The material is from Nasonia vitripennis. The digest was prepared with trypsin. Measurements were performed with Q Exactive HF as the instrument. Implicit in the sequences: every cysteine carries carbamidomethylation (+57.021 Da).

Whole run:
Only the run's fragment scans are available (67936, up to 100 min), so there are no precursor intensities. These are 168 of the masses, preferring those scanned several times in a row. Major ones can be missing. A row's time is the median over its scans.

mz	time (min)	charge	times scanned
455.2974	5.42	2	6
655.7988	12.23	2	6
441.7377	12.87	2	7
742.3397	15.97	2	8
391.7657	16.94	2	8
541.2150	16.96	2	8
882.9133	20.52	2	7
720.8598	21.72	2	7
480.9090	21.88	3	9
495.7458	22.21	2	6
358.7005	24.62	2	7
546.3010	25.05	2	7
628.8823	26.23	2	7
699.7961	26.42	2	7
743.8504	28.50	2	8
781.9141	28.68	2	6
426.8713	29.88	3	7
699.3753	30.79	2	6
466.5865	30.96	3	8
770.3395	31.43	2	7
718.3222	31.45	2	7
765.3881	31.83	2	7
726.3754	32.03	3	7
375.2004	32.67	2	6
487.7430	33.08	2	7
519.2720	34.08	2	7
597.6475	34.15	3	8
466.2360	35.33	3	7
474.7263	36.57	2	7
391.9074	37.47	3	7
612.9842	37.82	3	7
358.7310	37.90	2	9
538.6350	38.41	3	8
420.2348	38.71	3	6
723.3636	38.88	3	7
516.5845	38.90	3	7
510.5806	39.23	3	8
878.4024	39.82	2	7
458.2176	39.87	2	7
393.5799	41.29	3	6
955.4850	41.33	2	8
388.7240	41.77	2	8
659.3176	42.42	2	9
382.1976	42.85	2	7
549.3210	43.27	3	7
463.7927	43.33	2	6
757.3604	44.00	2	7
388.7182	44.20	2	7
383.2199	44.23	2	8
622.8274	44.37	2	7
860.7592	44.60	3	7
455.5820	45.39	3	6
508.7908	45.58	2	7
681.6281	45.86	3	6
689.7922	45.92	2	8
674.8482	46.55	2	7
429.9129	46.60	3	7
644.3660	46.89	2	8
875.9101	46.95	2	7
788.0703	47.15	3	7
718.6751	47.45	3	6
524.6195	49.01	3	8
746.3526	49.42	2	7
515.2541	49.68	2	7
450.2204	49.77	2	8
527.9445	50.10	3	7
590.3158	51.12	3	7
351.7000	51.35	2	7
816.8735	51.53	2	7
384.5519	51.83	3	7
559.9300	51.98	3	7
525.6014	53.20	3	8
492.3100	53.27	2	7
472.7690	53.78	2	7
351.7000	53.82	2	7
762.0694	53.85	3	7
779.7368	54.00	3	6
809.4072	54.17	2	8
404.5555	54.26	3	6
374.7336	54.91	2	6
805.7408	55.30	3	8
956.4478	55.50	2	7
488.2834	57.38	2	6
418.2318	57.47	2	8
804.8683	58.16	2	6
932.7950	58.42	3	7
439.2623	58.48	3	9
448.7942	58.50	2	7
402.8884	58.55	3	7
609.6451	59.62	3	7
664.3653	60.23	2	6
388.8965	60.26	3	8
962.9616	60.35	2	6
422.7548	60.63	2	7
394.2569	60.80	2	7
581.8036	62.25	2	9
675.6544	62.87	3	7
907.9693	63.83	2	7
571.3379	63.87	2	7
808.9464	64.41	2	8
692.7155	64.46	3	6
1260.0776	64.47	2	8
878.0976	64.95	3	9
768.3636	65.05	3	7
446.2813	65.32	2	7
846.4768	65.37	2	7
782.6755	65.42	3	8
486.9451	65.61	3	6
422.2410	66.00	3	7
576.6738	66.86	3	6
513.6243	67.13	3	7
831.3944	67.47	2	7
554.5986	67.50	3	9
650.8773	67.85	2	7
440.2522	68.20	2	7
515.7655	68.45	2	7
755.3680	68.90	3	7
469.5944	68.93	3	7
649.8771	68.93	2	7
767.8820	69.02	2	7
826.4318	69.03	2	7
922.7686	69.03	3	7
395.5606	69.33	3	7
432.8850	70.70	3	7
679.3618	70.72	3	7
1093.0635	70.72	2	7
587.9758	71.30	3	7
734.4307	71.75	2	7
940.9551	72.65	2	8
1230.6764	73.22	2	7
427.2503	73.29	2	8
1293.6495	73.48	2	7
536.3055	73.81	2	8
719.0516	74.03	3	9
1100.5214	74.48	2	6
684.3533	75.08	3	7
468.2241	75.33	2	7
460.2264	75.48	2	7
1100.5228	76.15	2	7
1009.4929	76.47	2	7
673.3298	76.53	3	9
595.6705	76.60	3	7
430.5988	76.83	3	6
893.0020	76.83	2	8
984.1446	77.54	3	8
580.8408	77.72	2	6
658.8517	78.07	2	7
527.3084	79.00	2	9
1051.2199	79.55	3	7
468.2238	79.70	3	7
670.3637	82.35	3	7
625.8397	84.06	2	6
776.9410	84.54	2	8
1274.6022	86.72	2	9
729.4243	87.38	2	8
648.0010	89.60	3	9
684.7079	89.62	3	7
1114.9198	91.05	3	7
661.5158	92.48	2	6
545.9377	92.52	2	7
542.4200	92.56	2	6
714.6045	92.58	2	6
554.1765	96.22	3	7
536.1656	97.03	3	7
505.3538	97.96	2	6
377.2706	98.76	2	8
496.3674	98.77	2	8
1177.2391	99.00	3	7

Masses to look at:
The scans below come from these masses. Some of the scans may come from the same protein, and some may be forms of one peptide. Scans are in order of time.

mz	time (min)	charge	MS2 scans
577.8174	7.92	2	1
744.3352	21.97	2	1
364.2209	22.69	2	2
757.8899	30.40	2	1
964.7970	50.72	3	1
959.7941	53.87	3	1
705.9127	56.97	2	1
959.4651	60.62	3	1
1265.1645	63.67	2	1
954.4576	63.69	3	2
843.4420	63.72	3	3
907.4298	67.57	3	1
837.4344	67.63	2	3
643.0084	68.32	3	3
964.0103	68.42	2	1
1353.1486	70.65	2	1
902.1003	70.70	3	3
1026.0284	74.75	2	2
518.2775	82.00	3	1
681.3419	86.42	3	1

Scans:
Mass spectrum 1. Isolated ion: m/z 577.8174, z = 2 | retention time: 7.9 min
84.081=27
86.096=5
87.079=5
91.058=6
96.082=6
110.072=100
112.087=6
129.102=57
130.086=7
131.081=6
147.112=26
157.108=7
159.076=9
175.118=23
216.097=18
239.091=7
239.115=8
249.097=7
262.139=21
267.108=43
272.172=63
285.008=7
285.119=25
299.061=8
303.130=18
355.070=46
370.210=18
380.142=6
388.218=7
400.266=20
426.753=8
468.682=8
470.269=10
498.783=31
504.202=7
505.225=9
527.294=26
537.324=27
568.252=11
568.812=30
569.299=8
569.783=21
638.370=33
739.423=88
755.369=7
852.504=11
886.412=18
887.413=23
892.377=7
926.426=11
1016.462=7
Interpreted peaks:
- immonium H, 110.072
- y6, 739.423
- y2, 272.172
- y5, 638.370
- y9++, 498.783
- precursor-H2O++, 568.812
- y4, 537.324
- immonium K-NH3, 84.081
- y10++, 527.294
- b4-H2O, 285.119
- y1, 175.118
- y3, 400.266
- b4, 303.130
- y6++, 370.210
- b3, 216.097
- y7, 852.504
- y8++, 470.269
- b2, 159.076
- precursor-NH3++, 569.299
- int TH, 239.115
- y7++, 426.753
- b8, 755.369
- y1-H2O, 157.108
- immonium R-NH3, 112.087
- a2, 131.081
- immonium L/I, 86.096
Putative IDs:
1. TGGSITTHKPR | 99%

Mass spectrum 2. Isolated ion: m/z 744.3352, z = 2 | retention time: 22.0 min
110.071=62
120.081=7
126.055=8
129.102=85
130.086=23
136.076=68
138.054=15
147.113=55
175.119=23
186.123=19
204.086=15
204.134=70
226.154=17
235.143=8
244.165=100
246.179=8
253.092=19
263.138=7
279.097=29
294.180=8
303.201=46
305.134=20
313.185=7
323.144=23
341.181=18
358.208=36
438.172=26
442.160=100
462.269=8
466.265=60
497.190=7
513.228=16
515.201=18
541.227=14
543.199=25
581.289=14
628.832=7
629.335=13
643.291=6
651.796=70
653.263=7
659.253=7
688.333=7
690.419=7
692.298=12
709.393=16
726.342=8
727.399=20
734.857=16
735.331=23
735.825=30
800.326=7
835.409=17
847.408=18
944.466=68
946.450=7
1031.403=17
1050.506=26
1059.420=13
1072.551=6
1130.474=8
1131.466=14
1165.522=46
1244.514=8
Interpreted peaks:
- y2, 244.165
- y1-H2O, 129.102
- y11++, 651.796
- immonium H, 110.071
- y1, 147.113
- y10, 1165.522
- y3, 358.208
- precursor-NH3++, 735.825
- b4, 438.172
- y9, 1050.506
- precursor-H2O++, 735.331
- y1-NH3, 130.086
- b3, 323.144
- b3-H2O, 305.134
- int HD, 253.092
- y3-NH3, 341.181
- y7, 835.409
- b9, 1031.403
- y2-H2O, 226.154
- b11, 1244.514
- b10, 1130.474
- b6, 653.263
- y8-NH3, 946.450
- immonium F, 120.081
- y6, 688.333
- b7, 800.326
- y11-NH3++, 643.291
Putative IDs:
1. NAHDSQFCAVNPK | 99%

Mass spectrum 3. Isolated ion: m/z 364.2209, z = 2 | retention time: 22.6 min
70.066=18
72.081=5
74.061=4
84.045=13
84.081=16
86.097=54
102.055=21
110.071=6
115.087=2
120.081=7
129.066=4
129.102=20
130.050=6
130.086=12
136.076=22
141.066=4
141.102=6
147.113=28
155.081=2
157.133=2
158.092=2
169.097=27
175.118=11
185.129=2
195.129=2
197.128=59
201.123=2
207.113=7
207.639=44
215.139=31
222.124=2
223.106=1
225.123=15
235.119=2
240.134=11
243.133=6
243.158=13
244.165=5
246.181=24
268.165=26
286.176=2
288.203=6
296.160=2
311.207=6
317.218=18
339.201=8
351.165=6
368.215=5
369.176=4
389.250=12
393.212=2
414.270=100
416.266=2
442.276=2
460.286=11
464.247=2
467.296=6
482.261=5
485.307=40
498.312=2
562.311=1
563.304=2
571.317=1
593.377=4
Interpreted peaks:
- y4, 414.270
- immonium L/I, 86.097
- y4++, 207.639
- y5, 485.307
- a2, 215.139
- y1, 147.113
- int AP, 169.097
- int PAV, 268.165
- y2, 246.181
- a1, 102.055
- y1-H2O, 129.102
- immonium P, 70.066
- y3, 317.218
- immonium K-NH3, 84.081
- b2-H2O, 225.123
- immonium E-H2O, 84.045
- y5++, 243.158
- y1-NH3, 130.086
- int APA, 240.134
- int APAV, 339.201
- int AP-CO, 141.102
- b2, 243.133
- b5, 482.261
- immonium V, 72.081
- b4-H2O, 393.212
- int LA-CO, 157.133
- b3-H2O, 296.160
- a3, 286.176
- b5-H2O, 464.247
- int LA, 185.129
Putative IDs:
1. ELAPAVK | 99%

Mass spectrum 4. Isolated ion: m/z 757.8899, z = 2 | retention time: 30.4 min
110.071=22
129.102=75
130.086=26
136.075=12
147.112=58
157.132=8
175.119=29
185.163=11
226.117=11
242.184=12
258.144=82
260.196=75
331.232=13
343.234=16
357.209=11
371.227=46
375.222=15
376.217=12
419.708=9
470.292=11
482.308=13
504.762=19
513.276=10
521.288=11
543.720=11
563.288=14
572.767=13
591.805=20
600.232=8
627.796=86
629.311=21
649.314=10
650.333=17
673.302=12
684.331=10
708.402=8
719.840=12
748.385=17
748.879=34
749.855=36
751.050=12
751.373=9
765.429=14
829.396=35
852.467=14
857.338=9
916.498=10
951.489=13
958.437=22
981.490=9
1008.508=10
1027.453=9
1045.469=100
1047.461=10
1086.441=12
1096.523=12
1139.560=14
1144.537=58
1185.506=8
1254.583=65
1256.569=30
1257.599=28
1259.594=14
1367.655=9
Interpreted peaks:
- y10, 1045.469
- b3, 258.144
- y1-H2O, 129.102
- y11, 1144.537
- y1, 147.112
- b4, 371.227
- y8, 829.396
- precursor-H2O++, 748.879
- y1-NH3, 130.086
- immonium H, 110.071
- y9, 958.437
- y12++, 629.311
- a4, 343.234
- y11++, 572.767
- y6, 673.302
- y4, 376.217
- b5, 470.292
- y5, 513.276
- y10-H2O, 1027.453
Putative IDs:
1. SGIIVSEGVCHAGTK | 90%

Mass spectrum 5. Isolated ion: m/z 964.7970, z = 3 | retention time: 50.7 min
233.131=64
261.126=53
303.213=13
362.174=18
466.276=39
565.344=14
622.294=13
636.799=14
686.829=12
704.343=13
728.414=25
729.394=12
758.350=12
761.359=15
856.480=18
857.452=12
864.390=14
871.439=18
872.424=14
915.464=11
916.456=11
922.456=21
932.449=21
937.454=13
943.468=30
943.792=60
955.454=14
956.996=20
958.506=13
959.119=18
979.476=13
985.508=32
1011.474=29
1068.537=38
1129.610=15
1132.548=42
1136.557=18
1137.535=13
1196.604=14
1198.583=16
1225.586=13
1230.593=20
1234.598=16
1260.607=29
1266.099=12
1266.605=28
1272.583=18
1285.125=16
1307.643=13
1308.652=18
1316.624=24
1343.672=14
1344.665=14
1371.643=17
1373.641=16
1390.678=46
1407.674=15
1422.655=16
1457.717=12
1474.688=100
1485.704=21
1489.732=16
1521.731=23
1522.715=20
Interpreted peaks:
- a2, 233.131
- b2, 261.126
- y8, 1132.548
- y3, 466.276
- y7, 985.508
- precursor-CH4SO+++, 943.468
- y16++, 1011.474
- y9, 1260.607
- y21++ iso1, 1266.605
- y5, 728.414
- y22++, 1316.624
- y11, 1521.731
- y14++, 932.449
- b14, 1485.704
- y20++, 1230.593
- y6, 856.480
- b3, 362.174
- b12, 1272.583
- b8, 871.439
- y18++, 1136.557
- precursor-NH3+++, 959.119
- b13, 1371.643
- y20-CH4SO++, 1198.583
- y10, 1407.674
- y11++, 761.359
- y9-CH4SO, 1196.604
- b12++, 636.799
- a13 iso1, 1344.665
- a13, 1343.672
- y4, 565.344
- y10++, 704.343
- y16-CH4SO++, 979.476
- y22-H2O++, 1307.643
- y2, 303.213
- y9-NH3++, 622.294
- y21++, 1266.099
- b7, 758.350
- y11-CH4SO, 1457.717
Putative IDs:
1. M[+15.9949]LTASTHLGTENVNFQM[+15.9949]EQYVYKR | 99%

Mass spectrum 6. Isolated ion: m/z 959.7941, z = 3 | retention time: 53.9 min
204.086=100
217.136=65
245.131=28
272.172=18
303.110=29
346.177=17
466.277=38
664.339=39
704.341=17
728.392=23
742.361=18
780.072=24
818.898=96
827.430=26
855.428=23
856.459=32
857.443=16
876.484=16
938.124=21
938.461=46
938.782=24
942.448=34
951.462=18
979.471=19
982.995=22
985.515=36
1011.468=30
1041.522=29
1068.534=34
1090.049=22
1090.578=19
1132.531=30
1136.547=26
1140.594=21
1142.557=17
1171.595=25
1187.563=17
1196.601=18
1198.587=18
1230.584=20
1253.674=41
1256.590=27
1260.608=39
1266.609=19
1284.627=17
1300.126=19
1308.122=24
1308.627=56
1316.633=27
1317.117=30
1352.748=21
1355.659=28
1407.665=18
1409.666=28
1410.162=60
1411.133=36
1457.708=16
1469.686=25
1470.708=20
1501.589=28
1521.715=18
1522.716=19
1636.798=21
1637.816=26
Interpreted peaks:
- a2, 217.136
- y22-NH3++ iso1, 1308.627
- precursor-CH4SO+++ iso1, 938.461
- y9, 1260.608
- y3, 466.277
- y7, 985.515
- y6, 856.459
- y16++, 1011.468
- y8, 1132.531
- b13, 1355.659
- b2, 245.131
- b12, 1256.590
- y22++, 1316.633
- y18++, 1136.547
- b14, 1469.686
- y22-NH3++, 1308.122
- b8, 855.428
- precursor-CH4SO+++, 938.124
- y20++, 1230.584
- y16-CH4SO++, 979.471
- y11 iso1, 1522.716
- y11, 1521.715
- y10, 1407.665
- b7, 742.361
- y20-CH4SO++, 1198.587
- y9-CH4SO, 1196.601
- b11, 1142.557
- b3, 346.177
- y22-CH4SO++, 1284.627
- y10++, 704.341
- y11-CH4SO, 1457.708
Putative IDs:
1. MLTASTHLGTENVNFQM[+15.9949]EQYVYKR with an M+1 precursor | 99%

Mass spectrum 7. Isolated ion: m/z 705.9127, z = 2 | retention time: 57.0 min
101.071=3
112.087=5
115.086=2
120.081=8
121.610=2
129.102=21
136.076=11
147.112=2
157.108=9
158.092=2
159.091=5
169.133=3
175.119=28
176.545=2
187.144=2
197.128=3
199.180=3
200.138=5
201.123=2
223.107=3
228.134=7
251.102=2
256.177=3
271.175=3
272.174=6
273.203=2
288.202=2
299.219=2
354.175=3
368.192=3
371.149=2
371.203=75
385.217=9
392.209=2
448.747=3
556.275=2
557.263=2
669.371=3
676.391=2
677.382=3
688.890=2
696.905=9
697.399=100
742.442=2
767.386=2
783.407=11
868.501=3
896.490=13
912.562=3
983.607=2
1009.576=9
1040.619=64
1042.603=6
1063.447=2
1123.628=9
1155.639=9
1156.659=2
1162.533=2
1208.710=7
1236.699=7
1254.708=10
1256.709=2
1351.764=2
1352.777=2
Interpreted peaks:
- precursor-NH3++, 697.399
- b3, 371.203
- y10, 1040.619
- y1, 175.119
- b9, 896.490
- b8, 783.407
- y12, 1254.708
- b10, 1009.576
- precursor-H2O++, 696.905
- y1-H2O, 157.108
- y11, 1155.639
- y3-NH3, 385.217
- b11, 1123.628
- int IN, 228.134
- b12, 1236.699
- a12, 1208.710
- immonium R-NH3, 112.087
- int IN-CO, 200.138
- b2, 256.177
- y2-NH3, 271.175
- b7, 669.371
- b9++, 448.747
- y8, 912.562
- a9, 868.501
- b3-NH3, 354.175
- y1-NH3, 158.092
- b8++, 392.209
- b6, 556.275
- y2, 288.202
- y9, 983.607
Putative IDs:
1. RVDGAGINIINLR | 99%

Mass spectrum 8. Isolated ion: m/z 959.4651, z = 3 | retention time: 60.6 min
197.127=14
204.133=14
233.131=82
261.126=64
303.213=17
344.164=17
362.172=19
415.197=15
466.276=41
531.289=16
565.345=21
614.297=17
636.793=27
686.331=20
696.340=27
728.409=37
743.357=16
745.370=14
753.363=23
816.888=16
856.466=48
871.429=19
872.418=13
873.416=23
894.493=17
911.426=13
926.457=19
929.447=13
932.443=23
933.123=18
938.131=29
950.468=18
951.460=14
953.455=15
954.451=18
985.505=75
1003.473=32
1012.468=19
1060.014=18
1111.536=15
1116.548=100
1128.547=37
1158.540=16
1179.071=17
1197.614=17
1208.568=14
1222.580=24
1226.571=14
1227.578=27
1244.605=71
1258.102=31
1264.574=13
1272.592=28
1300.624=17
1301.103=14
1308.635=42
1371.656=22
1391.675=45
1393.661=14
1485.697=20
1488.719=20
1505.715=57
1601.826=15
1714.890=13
Against scan 5, this peptide measures about 16.00 Da lighter. Recurring here: that scan's b13, b14, y2, y3, y4, y5, y6 and y7. Shifted by that mass, divided by the ion's charge: scan 5's y8 to 1116.548, y9 to 1244.605, y10 to 1391.675, y10++ to 696.340, y11 to 1505.715.
Interpreted peaks:
- y8, 1116.548
- a2, 233.131
- y7, 985.505
- y9, 1244.605
- b2, 261.126
- y11, 1505.715
- y6, 856.466
- y10, 1391.675
- y22++, 1308.635
- y3, 466.276
- y18++, 1128.547
- y5, 728.409
- y16++, 1003.473
- y21++, 1258.102
- precursor-CH4SO+++, 938.131
- b12, 1272.592
- y9-NH3, 1227.578
- y10++, 696.340
- b12++, 636.793
- y20++, 1222.580
- y11++, 753.363
- b13, 1371.656
- y4, 565.345
- b13++, 686.331
- b14, 1485.697
- b3, 362.172
- b8, 871.429
- y17++, 1060.014
- y19++, 1179.071
- y2, 303.213
- b3-H2O, 344.164
- y9-NH3++, 614.297
- b14++, 743.357
- b15++, 816.888
- b11, 1158.540
- b4-H2O, 415.197
- precursor-H2O+++, 953.455
- b2-CH4SO, 197.127
Putative IDs:
1. M[+15.9949]LTASTHLGTENVNFQMEQYVYKR | 99%

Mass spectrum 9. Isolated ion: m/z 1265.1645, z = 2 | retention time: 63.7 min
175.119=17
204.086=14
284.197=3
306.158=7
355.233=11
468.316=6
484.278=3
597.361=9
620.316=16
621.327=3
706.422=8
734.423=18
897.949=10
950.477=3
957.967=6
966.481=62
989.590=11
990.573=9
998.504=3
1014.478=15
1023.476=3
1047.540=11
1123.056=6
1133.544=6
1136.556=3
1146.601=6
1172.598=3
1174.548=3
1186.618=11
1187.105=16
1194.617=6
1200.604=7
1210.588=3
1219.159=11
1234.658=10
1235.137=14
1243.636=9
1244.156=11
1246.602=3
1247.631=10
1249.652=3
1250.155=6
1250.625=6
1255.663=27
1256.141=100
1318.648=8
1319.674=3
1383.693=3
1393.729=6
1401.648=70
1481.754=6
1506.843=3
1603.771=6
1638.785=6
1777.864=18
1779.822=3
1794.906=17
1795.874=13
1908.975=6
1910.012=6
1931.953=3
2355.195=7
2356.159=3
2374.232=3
Interpreted peaks:
- precursor-NH3++, 1256.141
- y16++, 966.481
- precursor-H2O++, 1255.663
- y15-NH3, 1777.864
- b7, 734.423
- y15, 1794.906
- y1, 175.119
- y5, 620.316
- b4, 355.233
- b10, 1047.540
- y15++, 897.949
- b6, 597.361
- a7, 706.422
- y16-NH3++, 957.967
- y12, 1481.754
- b11, 1146.601
- y19++, 1123.056
- b5, 468.316
- b17, 1908.975
- b3, 284.197
- y20++, 1172.598
- y8, 1023.476
- y16, 1931.953
- y9, 1136.556
Putative IDs:
1. AIVAIEHPSEVFVISCRPYGQR with an M+1 precursor | 99%

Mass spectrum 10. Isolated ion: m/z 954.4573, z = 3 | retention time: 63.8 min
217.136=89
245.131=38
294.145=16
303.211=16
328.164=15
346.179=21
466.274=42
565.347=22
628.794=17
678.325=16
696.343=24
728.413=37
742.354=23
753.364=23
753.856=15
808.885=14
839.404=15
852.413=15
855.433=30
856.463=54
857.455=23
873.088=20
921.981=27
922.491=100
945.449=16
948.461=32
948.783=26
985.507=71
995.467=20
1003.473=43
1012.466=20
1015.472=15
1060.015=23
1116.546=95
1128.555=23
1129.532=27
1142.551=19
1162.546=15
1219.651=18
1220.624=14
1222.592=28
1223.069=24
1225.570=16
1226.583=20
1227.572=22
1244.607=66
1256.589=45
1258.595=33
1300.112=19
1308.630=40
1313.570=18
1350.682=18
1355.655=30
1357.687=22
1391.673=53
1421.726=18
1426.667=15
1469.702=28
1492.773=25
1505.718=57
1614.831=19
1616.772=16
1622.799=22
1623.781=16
Interpreted peaks:
- y8, 1116.546
- a2, 217.136
- y7, 985.507
- y9, 1244.607
- y11, 1505.718
- y6, 856.463
- y10, 1391.673
- b12, 1256.589
- y16++, 1003.473
- y3, 466.274
- y22++, 1308.630
- b2, 245.131
- y5, 728.413
- precursor-NH3+++, 948.461
- b13, 1355.655
- b8, 855.433
- y20++, 1222.592
- b14, 1469.702
- y10++, 696.343
- b7, 742.354
- y17++, 1060.015
- y18++, 1128.555
- y11++, 753.364
- y9-NH3, 1227.572
- y4, 565.347
- b3, 346.179
- y9-H2O, 1226.583
- y22-NH3++, 1300.112
- b11, 1142.551
- b12++, 628.794
- b15, 1616.772
- b13++, 678.325
- y2, 303.211
- b3-H2O, 328.164
- b15++, 808.885
Putative IDs:
1. MLTASTHLGTENVNFQMEQYVYKR with an M+1 precursor | 99%

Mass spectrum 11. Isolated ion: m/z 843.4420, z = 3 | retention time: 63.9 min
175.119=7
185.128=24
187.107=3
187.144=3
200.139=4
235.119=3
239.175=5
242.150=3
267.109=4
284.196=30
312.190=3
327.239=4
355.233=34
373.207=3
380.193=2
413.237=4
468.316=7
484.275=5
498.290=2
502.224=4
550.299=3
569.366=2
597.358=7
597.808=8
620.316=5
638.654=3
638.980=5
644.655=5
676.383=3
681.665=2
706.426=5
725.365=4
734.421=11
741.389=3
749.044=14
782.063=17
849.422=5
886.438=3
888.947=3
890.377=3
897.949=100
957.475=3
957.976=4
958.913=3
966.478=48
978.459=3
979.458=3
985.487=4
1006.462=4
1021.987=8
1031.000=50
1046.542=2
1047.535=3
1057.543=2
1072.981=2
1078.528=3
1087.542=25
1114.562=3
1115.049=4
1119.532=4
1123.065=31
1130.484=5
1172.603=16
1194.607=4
Interpreted peaks:
- y15++, 897.949
- y17++, 1031.000
- y16++, 966.478
- b4, 355.233
- y19++, 1123.065
- b3, 284.196
- y18++, 1087.542
- b2, 185.128
- y20+++, 782.063
- y20++, 1172.603
- y19+++, 749.044
- b7, 734.421
- y17-H2O++, 1021.987
- y1, 175.119
- b6, 597.358
- b5, 468.316
- y5, 620.316
- a7, 706.426
- y14++, 849.422
- y9-NH3, 1119.532
- int EH, 267.109
- a4, 327.239
- y16-H2O++ iso1, 957.976
- int VAIE, 413.237
- int HP, 235.119
- y18-H2O++, 1078.528
- y16-H2O++, 957.475
- b10, 1047.535
- y15-H2O++, 888.947
- y12++, 741.389
- y6-NH3++, 380.193
- a6, 569.366
Putative IDs:
1. AIVAIEHPSEVFVISCRPYGQR | 90%

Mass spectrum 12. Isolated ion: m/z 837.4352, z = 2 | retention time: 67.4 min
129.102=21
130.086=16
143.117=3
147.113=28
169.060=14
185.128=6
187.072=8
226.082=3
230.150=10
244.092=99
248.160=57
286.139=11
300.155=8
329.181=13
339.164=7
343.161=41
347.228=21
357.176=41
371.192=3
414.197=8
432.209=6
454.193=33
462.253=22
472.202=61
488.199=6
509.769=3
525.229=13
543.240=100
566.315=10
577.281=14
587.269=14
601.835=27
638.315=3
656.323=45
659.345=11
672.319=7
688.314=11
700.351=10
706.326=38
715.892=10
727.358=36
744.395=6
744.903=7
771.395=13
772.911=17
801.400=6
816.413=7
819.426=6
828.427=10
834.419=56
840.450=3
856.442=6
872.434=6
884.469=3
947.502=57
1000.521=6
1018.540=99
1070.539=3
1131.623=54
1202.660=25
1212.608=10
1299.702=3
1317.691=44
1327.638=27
Interpreted peaks:
- b6, 543.240
- b3, 244.092
- y9, 1018.540
- b5, 472.202
- y8, 947.502
- y2, 248.160
- y7, 834.419
- y10, 1131.623
- b7, 656.323
- y12, 1317.691
- b4, 357.176
- int GGLD, 343.161
- y6, 706.326
- b8, 727.358
- b5-H2O, 454.193
- y1, 147.113
- y11++, 601.835
- b13, 1327.638
- y11, 1202.660
- y4, 462.253
- y3, 347.228
- y1-H2O, 129.102
- y15++, 772.911
- y1-NH3, 130.086
- y5, 577.281
- b2-H2O, 169.060
- b6-H2O, 525.229
- a4, 329.181
- int GLD, 286.139
- y6-H2O, 688.314
- y12++, 659.345
- y13++, 715.892
- b12, 1212.608
- y10++, 566.315
- precursor-H2O++, 828.427
- y2-H2O, 230.150
- int LDA, 300.155
- b2, 187.072
- b4-H2O, 339.164
- y7-H2O, 816.413
- y14++ iso1, 744.903
- y14++, 744.395
- int KEDD, 488.199
- y9-H2O, 1000.521
- int AL, 185.128
- b7-H2O, 638.315
- int DALA, 371.192
- b9, 840.450
- b3-H2O, 226.082
- y9++, 509.769
Putative IDs:
1. [+42.0106]-SGGLDALALKEDDVTK | 99%

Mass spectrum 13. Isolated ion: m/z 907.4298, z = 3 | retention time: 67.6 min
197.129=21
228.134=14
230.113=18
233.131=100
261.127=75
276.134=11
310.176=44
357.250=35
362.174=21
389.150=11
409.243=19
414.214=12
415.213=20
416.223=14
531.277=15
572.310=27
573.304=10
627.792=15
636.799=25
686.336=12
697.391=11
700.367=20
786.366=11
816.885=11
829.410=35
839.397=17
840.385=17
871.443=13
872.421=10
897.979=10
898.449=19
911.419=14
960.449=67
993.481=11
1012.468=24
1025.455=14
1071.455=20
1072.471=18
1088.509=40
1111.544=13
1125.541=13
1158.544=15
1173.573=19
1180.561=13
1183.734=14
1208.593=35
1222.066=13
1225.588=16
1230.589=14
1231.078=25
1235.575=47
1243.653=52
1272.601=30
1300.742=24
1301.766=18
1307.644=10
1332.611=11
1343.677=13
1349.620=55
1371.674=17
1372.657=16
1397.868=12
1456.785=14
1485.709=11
Against scan 8, the neutral mass is about 156.11 Da lighter. The peaks in common include scan 8's b8, b11, b12, b12++, b13, b13++, b14 and b15++. Shifted by that mass: scan 8's y3 to 310.176 (y2 here), y4 to 409.243 (y3 here), y5 to 572.310 (y4 here), y6 to 700.367 (y5 here), y7 to 829.410 (y6 here).
Interpreted peaks:
- a2, 233.131
- b2, 261.127
- y7, 960.449
- y10, 1349.620
- y9, 1235.575
- y2, 310.176
- y8, 1088.509
- y6, 829.410
- b12-CH4SO, 1208.593
- b12, 1272.601
- y4, 572.310
- b12++, 636.799
- b2-CH4SO, 197.129
- b3, 362.174
- y5, 700.367
- y6++, 415.213
- y3, 409.243
- b13, 1371.674
- b11, 1158.544
- b12-H2O++, 627.792
- y21++, 1230.589
- b8, 871.443
- y21-NH3++, 1222.066
- b13++, 686.336
- b14, 1485.709
- int FQ, 276.134
- int QME, 389.150
- y10-NH3, 1332.611
- b15++, 816.885
Putative IDs:
1. M[+15.9949]LTASTHLGTENVNFQMEQYVYK | 99%

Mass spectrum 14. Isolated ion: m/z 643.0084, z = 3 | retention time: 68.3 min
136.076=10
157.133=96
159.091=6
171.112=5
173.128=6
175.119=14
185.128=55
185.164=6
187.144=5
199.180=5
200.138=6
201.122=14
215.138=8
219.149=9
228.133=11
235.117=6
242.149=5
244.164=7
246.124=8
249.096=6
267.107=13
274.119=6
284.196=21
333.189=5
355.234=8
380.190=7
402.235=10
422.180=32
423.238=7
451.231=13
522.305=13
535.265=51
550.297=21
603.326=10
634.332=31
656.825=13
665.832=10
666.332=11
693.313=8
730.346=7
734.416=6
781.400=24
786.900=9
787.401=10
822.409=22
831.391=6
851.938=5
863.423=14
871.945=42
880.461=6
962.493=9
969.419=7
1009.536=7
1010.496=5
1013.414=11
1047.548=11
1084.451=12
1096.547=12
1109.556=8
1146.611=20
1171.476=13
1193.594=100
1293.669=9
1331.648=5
Relative to scan 11, the neutral mass is about 601.30 Da lighter. The peaks in common include that scan's b2, b3, b4, b7, b10 and y1. Shifted by that mass, divided by the ion's charge: scan 11's y16++ to 665.832 (y11++ here), y17++ to 730.346 (y12++ here), y18++ to 786.900 (y13++ here), y19++ to 822.409 (y14++ here), y20++ to 871.945 (y15++ here).
Interpreted peaks:
- y10, 1193.594
- a2, 157.133
- b2, 185.128
- y4, 535.265
- y15++, 871.945
- y3, 422.180
- y5, 634.332
- y6, 781.400
- y14++, 822.409
- b3, 284.196
- b11, 1146.611
- int IS, 201.122
- y1, 175.119
- y15-NH3++, 863.423
- y11-H2O++, 656.825
- int AIEH, 451.231
- int EH, 267.107
- y9, 1096.547
- y11++ iso1, 666.332
- b10, 1047.548
- y11++, 665.832
- y13++ iso1, 787.401
- y13++, 786.900
- b12, 1293.669
- b4, 355.234
- int IEH, 380.190
- y12++, 730.346
- y7, 880.461
- int HP, 235.117
- b7, 734.416
- int IS-CO, 173.128
- int EH-H2O, 249.096
- int VA, 171.112
Putative IDs:
1. AIVAIEHPSEVFVISCR | 99%

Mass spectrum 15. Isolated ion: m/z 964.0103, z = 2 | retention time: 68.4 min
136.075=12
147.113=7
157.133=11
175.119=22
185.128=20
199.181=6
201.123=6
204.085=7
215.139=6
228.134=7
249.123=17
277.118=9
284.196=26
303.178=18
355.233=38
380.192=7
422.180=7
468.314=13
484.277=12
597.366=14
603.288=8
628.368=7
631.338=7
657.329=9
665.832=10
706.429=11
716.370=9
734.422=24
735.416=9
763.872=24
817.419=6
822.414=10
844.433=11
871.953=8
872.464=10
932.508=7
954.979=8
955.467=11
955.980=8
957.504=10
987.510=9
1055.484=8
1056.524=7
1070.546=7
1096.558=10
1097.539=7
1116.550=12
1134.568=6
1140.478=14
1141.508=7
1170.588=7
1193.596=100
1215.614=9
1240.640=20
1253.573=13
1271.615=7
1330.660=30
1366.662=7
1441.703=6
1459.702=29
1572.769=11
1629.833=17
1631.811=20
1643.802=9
Same neutral mass as scan 14, at another charge and at about the same time. Recurring here: scan 14's b7, y1, y3, y9, y10, y11++, y14++ and y15++.
Interpreted peaks:
- y10, 1193.596
- b4, 355.233
- y11, 1330.660
- y12, 1459.702
- b3, 284.196
- b7, 734.422
- y1, 175.119
- b2, 185.128
- b6, 597.366
- b5, 468.314
- y13, 1572.769
- a2, 157.133
- y9, 1096.558
- y11++, 665.832
- y14++, 822.414
- y14, 1643.802
- y11-NH3++, 657.329
- y15++, 871.953
- int IEH, 380.192
- y3, 422.180
- y12-H2O, 1441.703
- int IS, 201.123
Putative IDs:
1. AIVAIEHPSEVFVISCR | 99%

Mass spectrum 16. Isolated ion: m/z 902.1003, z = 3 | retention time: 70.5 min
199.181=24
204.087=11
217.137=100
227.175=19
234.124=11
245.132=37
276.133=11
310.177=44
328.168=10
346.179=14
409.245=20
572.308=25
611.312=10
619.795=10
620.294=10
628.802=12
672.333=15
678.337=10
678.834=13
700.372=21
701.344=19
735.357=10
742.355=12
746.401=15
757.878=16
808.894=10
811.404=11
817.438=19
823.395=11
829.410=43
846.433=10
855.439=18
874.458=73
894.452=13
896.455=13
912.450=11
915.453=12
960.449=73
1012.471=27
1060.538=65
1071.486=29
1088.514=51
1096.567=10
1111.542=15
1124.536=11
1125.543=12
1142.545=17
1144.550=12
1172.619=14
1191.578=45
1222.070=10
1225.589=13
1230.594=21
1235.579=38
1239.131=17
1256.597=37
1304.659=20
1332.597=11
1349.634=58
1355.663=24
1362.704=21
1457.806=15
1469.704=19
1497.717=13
Against scan 13, the neutral mass is about 15.99 Da lighter. The peaks in common include that scan's y3, y4, y5, y6, y7, y8, y9 and y10. Moved by the same mass: that scan's b2 to 245.132, b3 to 346.179, b8 to 855.439, b11 to 1142.545, b12 to 1256.597.
Interpreted peaks:
- a2, 217.137
- y7, 960.449
- y10, 1349.634
- y8, 1088.514
- y2, 310.177
- y6, 829.410
- y9, 1235.579
- b2, 245.132
- b12, 1256.597
- y8-NH3, 1071.486
- y4, 572.308
- b13, 1355.663
- y5, 700.372
- y3, 409.245
- b14, 1469.704
- b8, 855.439
- b11, 1142.545
- b3, 346.179
- b13++ iso1, 678.834
- b9-H2O, 894.452
- b12++, 628.802
- b11-H2O iso1, 1125.543
- b7, 742.355
- b11-H2O, 1124.536
- y10-NH3, 1332.597
- y6-H2O, 811.404
- int FQ, 276.133
- b14++, 735.357
- b15++, 808.894
- b12-NH3++, 620.294
- b13++, 678.337
- y21-NH3++, 1222.070
- b12-H2O++, 619.795
- b3-H2O, 328.168
Putative IDs:
1. MLTASTHLGTENVNFQMEQYVYK | 99%

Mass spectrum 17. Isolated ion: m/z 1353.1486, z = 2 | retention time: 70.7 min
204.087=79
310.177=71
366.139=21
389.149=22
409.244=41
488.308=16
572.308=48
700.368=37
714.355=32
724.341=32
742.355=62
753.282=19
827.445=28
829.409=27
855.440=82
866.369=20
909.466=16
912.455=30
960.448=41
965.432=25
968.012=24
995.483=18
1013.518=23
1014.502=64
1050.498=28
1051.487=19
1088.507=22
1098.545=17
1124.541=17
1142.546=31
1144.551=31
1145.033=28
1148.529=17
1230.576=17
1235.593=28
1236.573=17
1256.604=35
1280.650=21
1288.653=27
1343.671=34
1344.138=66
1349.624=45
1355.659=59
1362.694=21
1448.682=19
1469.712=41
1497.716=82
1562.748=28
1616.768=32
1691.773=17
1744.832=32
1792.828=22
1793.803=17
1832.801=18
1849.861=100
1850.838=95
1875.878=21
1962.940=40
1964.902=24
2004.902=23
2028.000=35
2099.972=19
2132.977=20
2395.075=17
Interpreted peaks:
- y15, 1849.861
- b8, 855.440
- y2, 310.177
- precursor-NH3++, 1344.138
- b7, 742.355
- b13, 1355.659
- y4, 572.308
- y10, 1349.624
- y3, 409.244
- b14, 1469.712
- y7, 960.448
- y16, 1962.940
- y5, 700.368
- b12, 1256.604
- b7-H2O, 724.341
- b15, 1616.768
- b16, 1744.832
- y19++, 1144.551
- b11, 1142.546
- b9, 912.455
- y17++, 1050.498
- y12, 1562.748
- a8, 827.445
- y9, 1235.593
- y6, 829.409
- b18, 2004.902
- b10, 1013.518
- int QME, 389.149
- y8, 1088.507
- y14, 1792.828
- b17, 1875.878
- b19, 2132.977
- y17, 2099.972
- y11, 1448.682
- y15-NH3, 1832.801
- b10-H2O, 995.483
- y21++, 1230.576
- b21, 2395.075
- y13, 1691.773
- b11-H2O, 1124.541
- b20++, 1148.529
Putative IDs:
1. MLTASTHLGTENVNFQMEQYVYK with an M+1 precursor | 99%

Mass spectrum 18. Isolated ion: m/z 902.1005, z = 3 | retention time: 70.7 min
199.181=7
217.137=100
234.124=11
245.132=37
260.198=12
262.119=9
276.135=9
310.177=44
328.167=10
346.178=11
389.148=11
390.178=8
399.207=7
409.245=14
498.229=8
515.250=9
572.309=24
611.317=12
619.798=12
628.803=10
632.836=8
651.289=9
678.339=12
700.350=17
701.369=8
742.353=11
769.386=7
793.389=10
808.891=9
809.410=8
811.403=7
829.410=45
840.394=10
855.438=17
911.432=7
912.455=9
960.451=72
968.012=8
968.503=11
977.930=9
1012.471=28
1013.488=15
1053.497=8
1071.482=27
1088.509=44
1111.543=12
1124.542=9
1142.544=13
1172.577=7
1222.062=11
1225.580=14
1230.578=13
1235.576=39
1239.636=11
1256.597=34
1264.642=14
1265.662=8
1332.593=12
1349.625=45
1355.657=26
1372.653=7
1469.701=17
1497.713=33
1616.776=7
The same precursor as scan 16 and at about the same time. The peaks in common include that scan's y2, y3, y4, y6, y7, y8, y9 and y10.
Interpreted peaks:
- a2, 217.137
- y7, 960.451
- y6, 829.410
- y10, 1349.625
- y2, 310.177
- y8, 1088.509
- y9, 1235.576
- b2, 245.132
- b12, 1256.597
- y8-NH3, 1071.482
- b13, 1355.657
- y4, 572.309
- b8, 855.438
- b14, 1469.701
- y3, 409.245
- y21++, 1230.578
- b11, 1142.544
- b12-H2O++, 619.798
- y10-NH3, 1332.593
- b13++, 678.339
- b3, 346.178
- int NF-CO, 234.124
- y21-NH3++, 1222.062
- b7, 742.353
- int QME, 389.148
- b3-H2O, 328.167
- b12++, 628.803
- b15++, 808.891
- b11-H2O, 1124.542
- int FQ, 276.135
- b9, 912.455
- int NF, 262.119
- int NFQ, 390.178
- b4-H2O, 399.207
- b15, 1616.776
- y6-H2O, 811.403
Putative IDs:
1. MLTASTHLGTENVNFQMEQYVYK | 99%

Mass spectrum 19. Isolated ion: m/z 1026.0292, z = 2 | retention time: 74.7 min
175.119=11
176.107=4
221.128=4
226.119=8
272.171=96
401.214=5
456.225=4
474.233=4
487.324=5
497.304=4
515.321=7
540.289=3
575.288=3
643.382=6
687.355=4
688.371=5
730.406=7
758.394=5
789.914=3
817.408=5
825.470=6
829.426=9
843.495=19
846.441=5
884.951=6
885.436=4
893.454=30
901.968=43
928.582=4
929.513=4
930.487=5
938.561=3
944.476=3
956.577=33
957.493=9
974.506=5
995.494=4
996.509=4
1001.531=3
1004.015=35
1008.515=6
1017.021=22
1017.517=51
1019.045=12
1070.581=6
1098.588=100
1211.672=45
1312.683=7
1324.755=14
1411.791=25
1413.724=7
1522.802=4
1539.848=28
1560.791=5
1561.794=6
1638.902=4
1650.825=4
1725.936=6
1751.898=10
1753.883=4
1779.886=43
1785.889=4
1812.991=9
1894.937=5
Interpreted peaks:
- y2, 272.171
- precursor-NH3++, 1017.517
- y16++, 901.968
- b16, 1779.886
- y16-NH3++, 893.454
- precursor-H2O++, 1017.021
- y1, 175.119
- y7-NH3, 829.426
- y8-NH3, 957.493
- int PGA, 226.119
- y12-NH3, 1413.724
- y11-NH3, 1312.683
- y13-NH3 iso1, 1561.794
- y9-NH3, 1070.581
- y3, 401.214
- b15-NH3++, 817.408
- y13-NH3, 1560.791
- y6-NH3, 758.394
- y8, 974.506
- b5-H2O, 456.225
- a2, 221.128
- b15, 1650.825
- y5-NH3, 687.355
- y16-NH3, 1785.889
- b5, 474.233
- y4-NH3, 540.289
Putative IDs:
1. FTPGAFTNQIQAAFREPR | 90%

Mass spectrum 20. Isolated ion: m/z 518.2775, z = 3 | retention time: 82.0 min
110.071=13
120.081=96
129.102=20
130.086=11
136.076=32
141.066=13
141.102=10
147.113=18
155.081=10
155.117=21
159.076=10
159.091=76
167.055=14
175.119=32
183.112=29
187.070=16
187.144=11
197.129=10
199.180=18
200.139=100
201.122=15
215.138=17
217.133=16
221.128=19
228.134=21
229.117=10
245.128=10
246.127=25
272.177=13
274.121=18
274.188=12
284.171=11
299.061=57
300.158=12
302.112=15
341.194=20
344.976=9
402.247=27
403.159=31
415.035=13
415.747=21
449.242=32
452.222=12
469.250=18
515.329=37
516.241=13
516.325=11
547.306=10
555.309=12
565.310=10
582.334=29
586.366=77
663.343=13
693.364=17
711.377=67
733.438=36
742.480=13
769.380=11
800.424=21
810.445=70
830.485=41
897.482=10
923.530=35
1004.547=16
Interpreted peaks:
- a2, 200.139
- immonium W, 159.091
- y7, 810.445
- y6, 711.377
- y8, 923.530
- int TDW, 403.159
- y5, 582.334
- b2, 228.134
- y3, 341.194
- y1-H2O, 129.102
- y1, 147.113
- y4, 469.250
- y6-H2O, 693.364
- immonium H, 110.071
- y11++, 663.343
- int LTDW, 516.241
- y9++, 555.309
- y4-NH3, 452.222
- y2, 284.171
- y1-NH3, 130.086
- y5-NH3, 565.310
Putative IDs:
1. NLTDWLVELQGHK | 99%

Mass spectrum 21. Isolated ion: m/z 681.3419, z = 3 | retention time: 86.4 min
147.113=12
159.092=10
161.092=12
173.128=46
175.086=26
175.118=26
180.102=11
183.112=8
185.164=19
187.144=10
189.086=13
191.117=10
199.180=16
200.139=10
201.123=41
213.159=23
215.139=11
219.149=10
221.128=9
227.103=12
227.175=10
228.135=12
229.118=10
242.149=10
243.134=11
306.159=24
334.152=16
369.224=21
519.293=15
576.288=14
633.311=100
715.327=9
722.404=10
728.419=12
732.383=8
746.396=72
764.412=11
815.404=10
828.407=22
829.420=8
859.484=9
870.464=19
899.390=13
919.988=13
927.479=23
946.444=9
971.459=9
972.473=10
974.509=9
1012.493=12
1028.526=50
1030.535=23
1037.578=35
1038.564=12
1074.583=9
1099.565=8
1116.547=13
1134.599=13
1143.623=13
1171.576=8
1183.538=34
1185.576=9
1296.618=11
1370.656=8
Interpreted peaks:
- y5, 633.311
- y6, 746.396
- b11, 1183.538
- y1, 175.118
- y16++, 927.479
- y9, 1030.535
- y4, 576.288
- y10, 1143.623
- b8, 899.390
- b2, 189.086
- a2, 161.092
- b12, 1296.618
- y7, 859.484
Putative IDs:
1. TSDEVMHVLGNILGCLQR | 90%

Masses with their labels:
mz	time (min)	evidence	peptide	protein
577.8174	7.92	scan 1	TGGSITTHKPR	Coronin (A0A7M7J065)
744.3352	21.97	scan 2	NAHDSQFCAVNPK	Coronin (A0A7M7J065)
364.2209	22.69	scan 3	ELAPAVK	Small ribosomal subunit protein uS2 (A0A7M7H7K0)
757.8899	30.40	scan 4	SGIIVSEGVCHAGTK	Coronin (A0A7M7J065)
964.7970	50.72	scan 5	M[+15.9949]LTASTHLGTENVNFQM[+15.9949]EQYVYKR	Small ribosomal subunit protein uS2 (A0A7M7H7K0)
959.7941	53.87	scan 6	MLTASTHLGTENVNFQM[+15.9949]EQYVYKR with an M+1 precursor	Small ribosomal subunit protein uS2 (A0A7M7H7K0)
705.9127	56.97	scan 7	RVDGAGINIINLR	Small ribosomal subunit protein uS2 (A0A7M7H7K0)
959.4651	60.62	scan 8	M[+15.9949]LTASTHLGTENVNFQMEQYVYKR	Small ribosomal subunit protein uS2 (A0A7M7H7K0)
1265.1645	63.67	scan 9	AIVAIEHPSEVFVISCRPYGQR with an M+1 precursor	Small ribosomal subunit protein uS2 (A0A7M7H7K0)
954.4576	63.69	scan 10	MLTASTHLGTENVNFQMEQYVYKR with an M+1 precursor	Small ribosomal subunit protein uS2 (A0A7M7H7K0)
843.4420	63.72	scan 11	AIVAIEHPSEVFVISCRPYGQR	Small ribosomal subunit protein uS2 (A0A7M7H7K0)
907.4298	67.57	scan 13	M[+15.9949]LTASTHLGTENVNFQMEQYVYK	Small ribosomal subunit protein uS2 (A0A7M7H7K0)
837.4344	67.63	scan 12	[+42.0106]-SGGLDALALKEDDVTK	Small ribosomal subunit protein uS2 (A0A7M7H7K0)
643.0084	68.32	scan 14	AIVAIEHPSEVFVISCR	Small ribosomal subunit protein uS2 (A0A7M7H7K0)
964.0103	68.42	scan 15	AIVAIEHPSEVFVISCR	Small ribosomal subunit protein uS2 (A0A7M7H7K0)
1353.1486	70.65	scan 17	MLTASTHLGTENVNFQMEQYVYK with an M+1 precursor	Small ribosomal subunit protein uS2 (A0A7M7H7K0)
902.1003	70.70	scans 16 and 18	MLTASTHLGTENVNFQMEQYVYK	Small ribosomal subunit protein uS2 (A0A7M7H7K0)
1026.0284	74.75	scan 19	FTPGAFTNQIQAAFREPR	Small ribosomal subunit protein uS2 (A0A7M7H7K0)
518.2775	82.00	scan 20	NLTDWLVELQGHK	Coronin (A0A7M7J065)
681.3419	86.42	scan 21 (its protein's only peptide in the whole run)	TSDEVMHVLGNILGCLQR	Protein rogdi (A0A7M7IWK9) (rests on one peptide)

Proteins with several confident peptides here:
- Scans 1, 2, 4 and 20: 4 peptides of Coronin (100122439, A0A7M7J065). These scans cover residues 70-82, 156-168, 242-256 and 431-441 of its 596 residues.
- Scans 3, 5, 6, 7, 8, 9, 10, 11, 12, 13, 14, 15, 16, 17, 18 and 19: 8 peptides of Small ribosomal subunit protein uS2 (100116902, A0A7M7H7K0). These scans cover residues 2-54, 66-87, 105-122 and 221-227 of its 317 residues.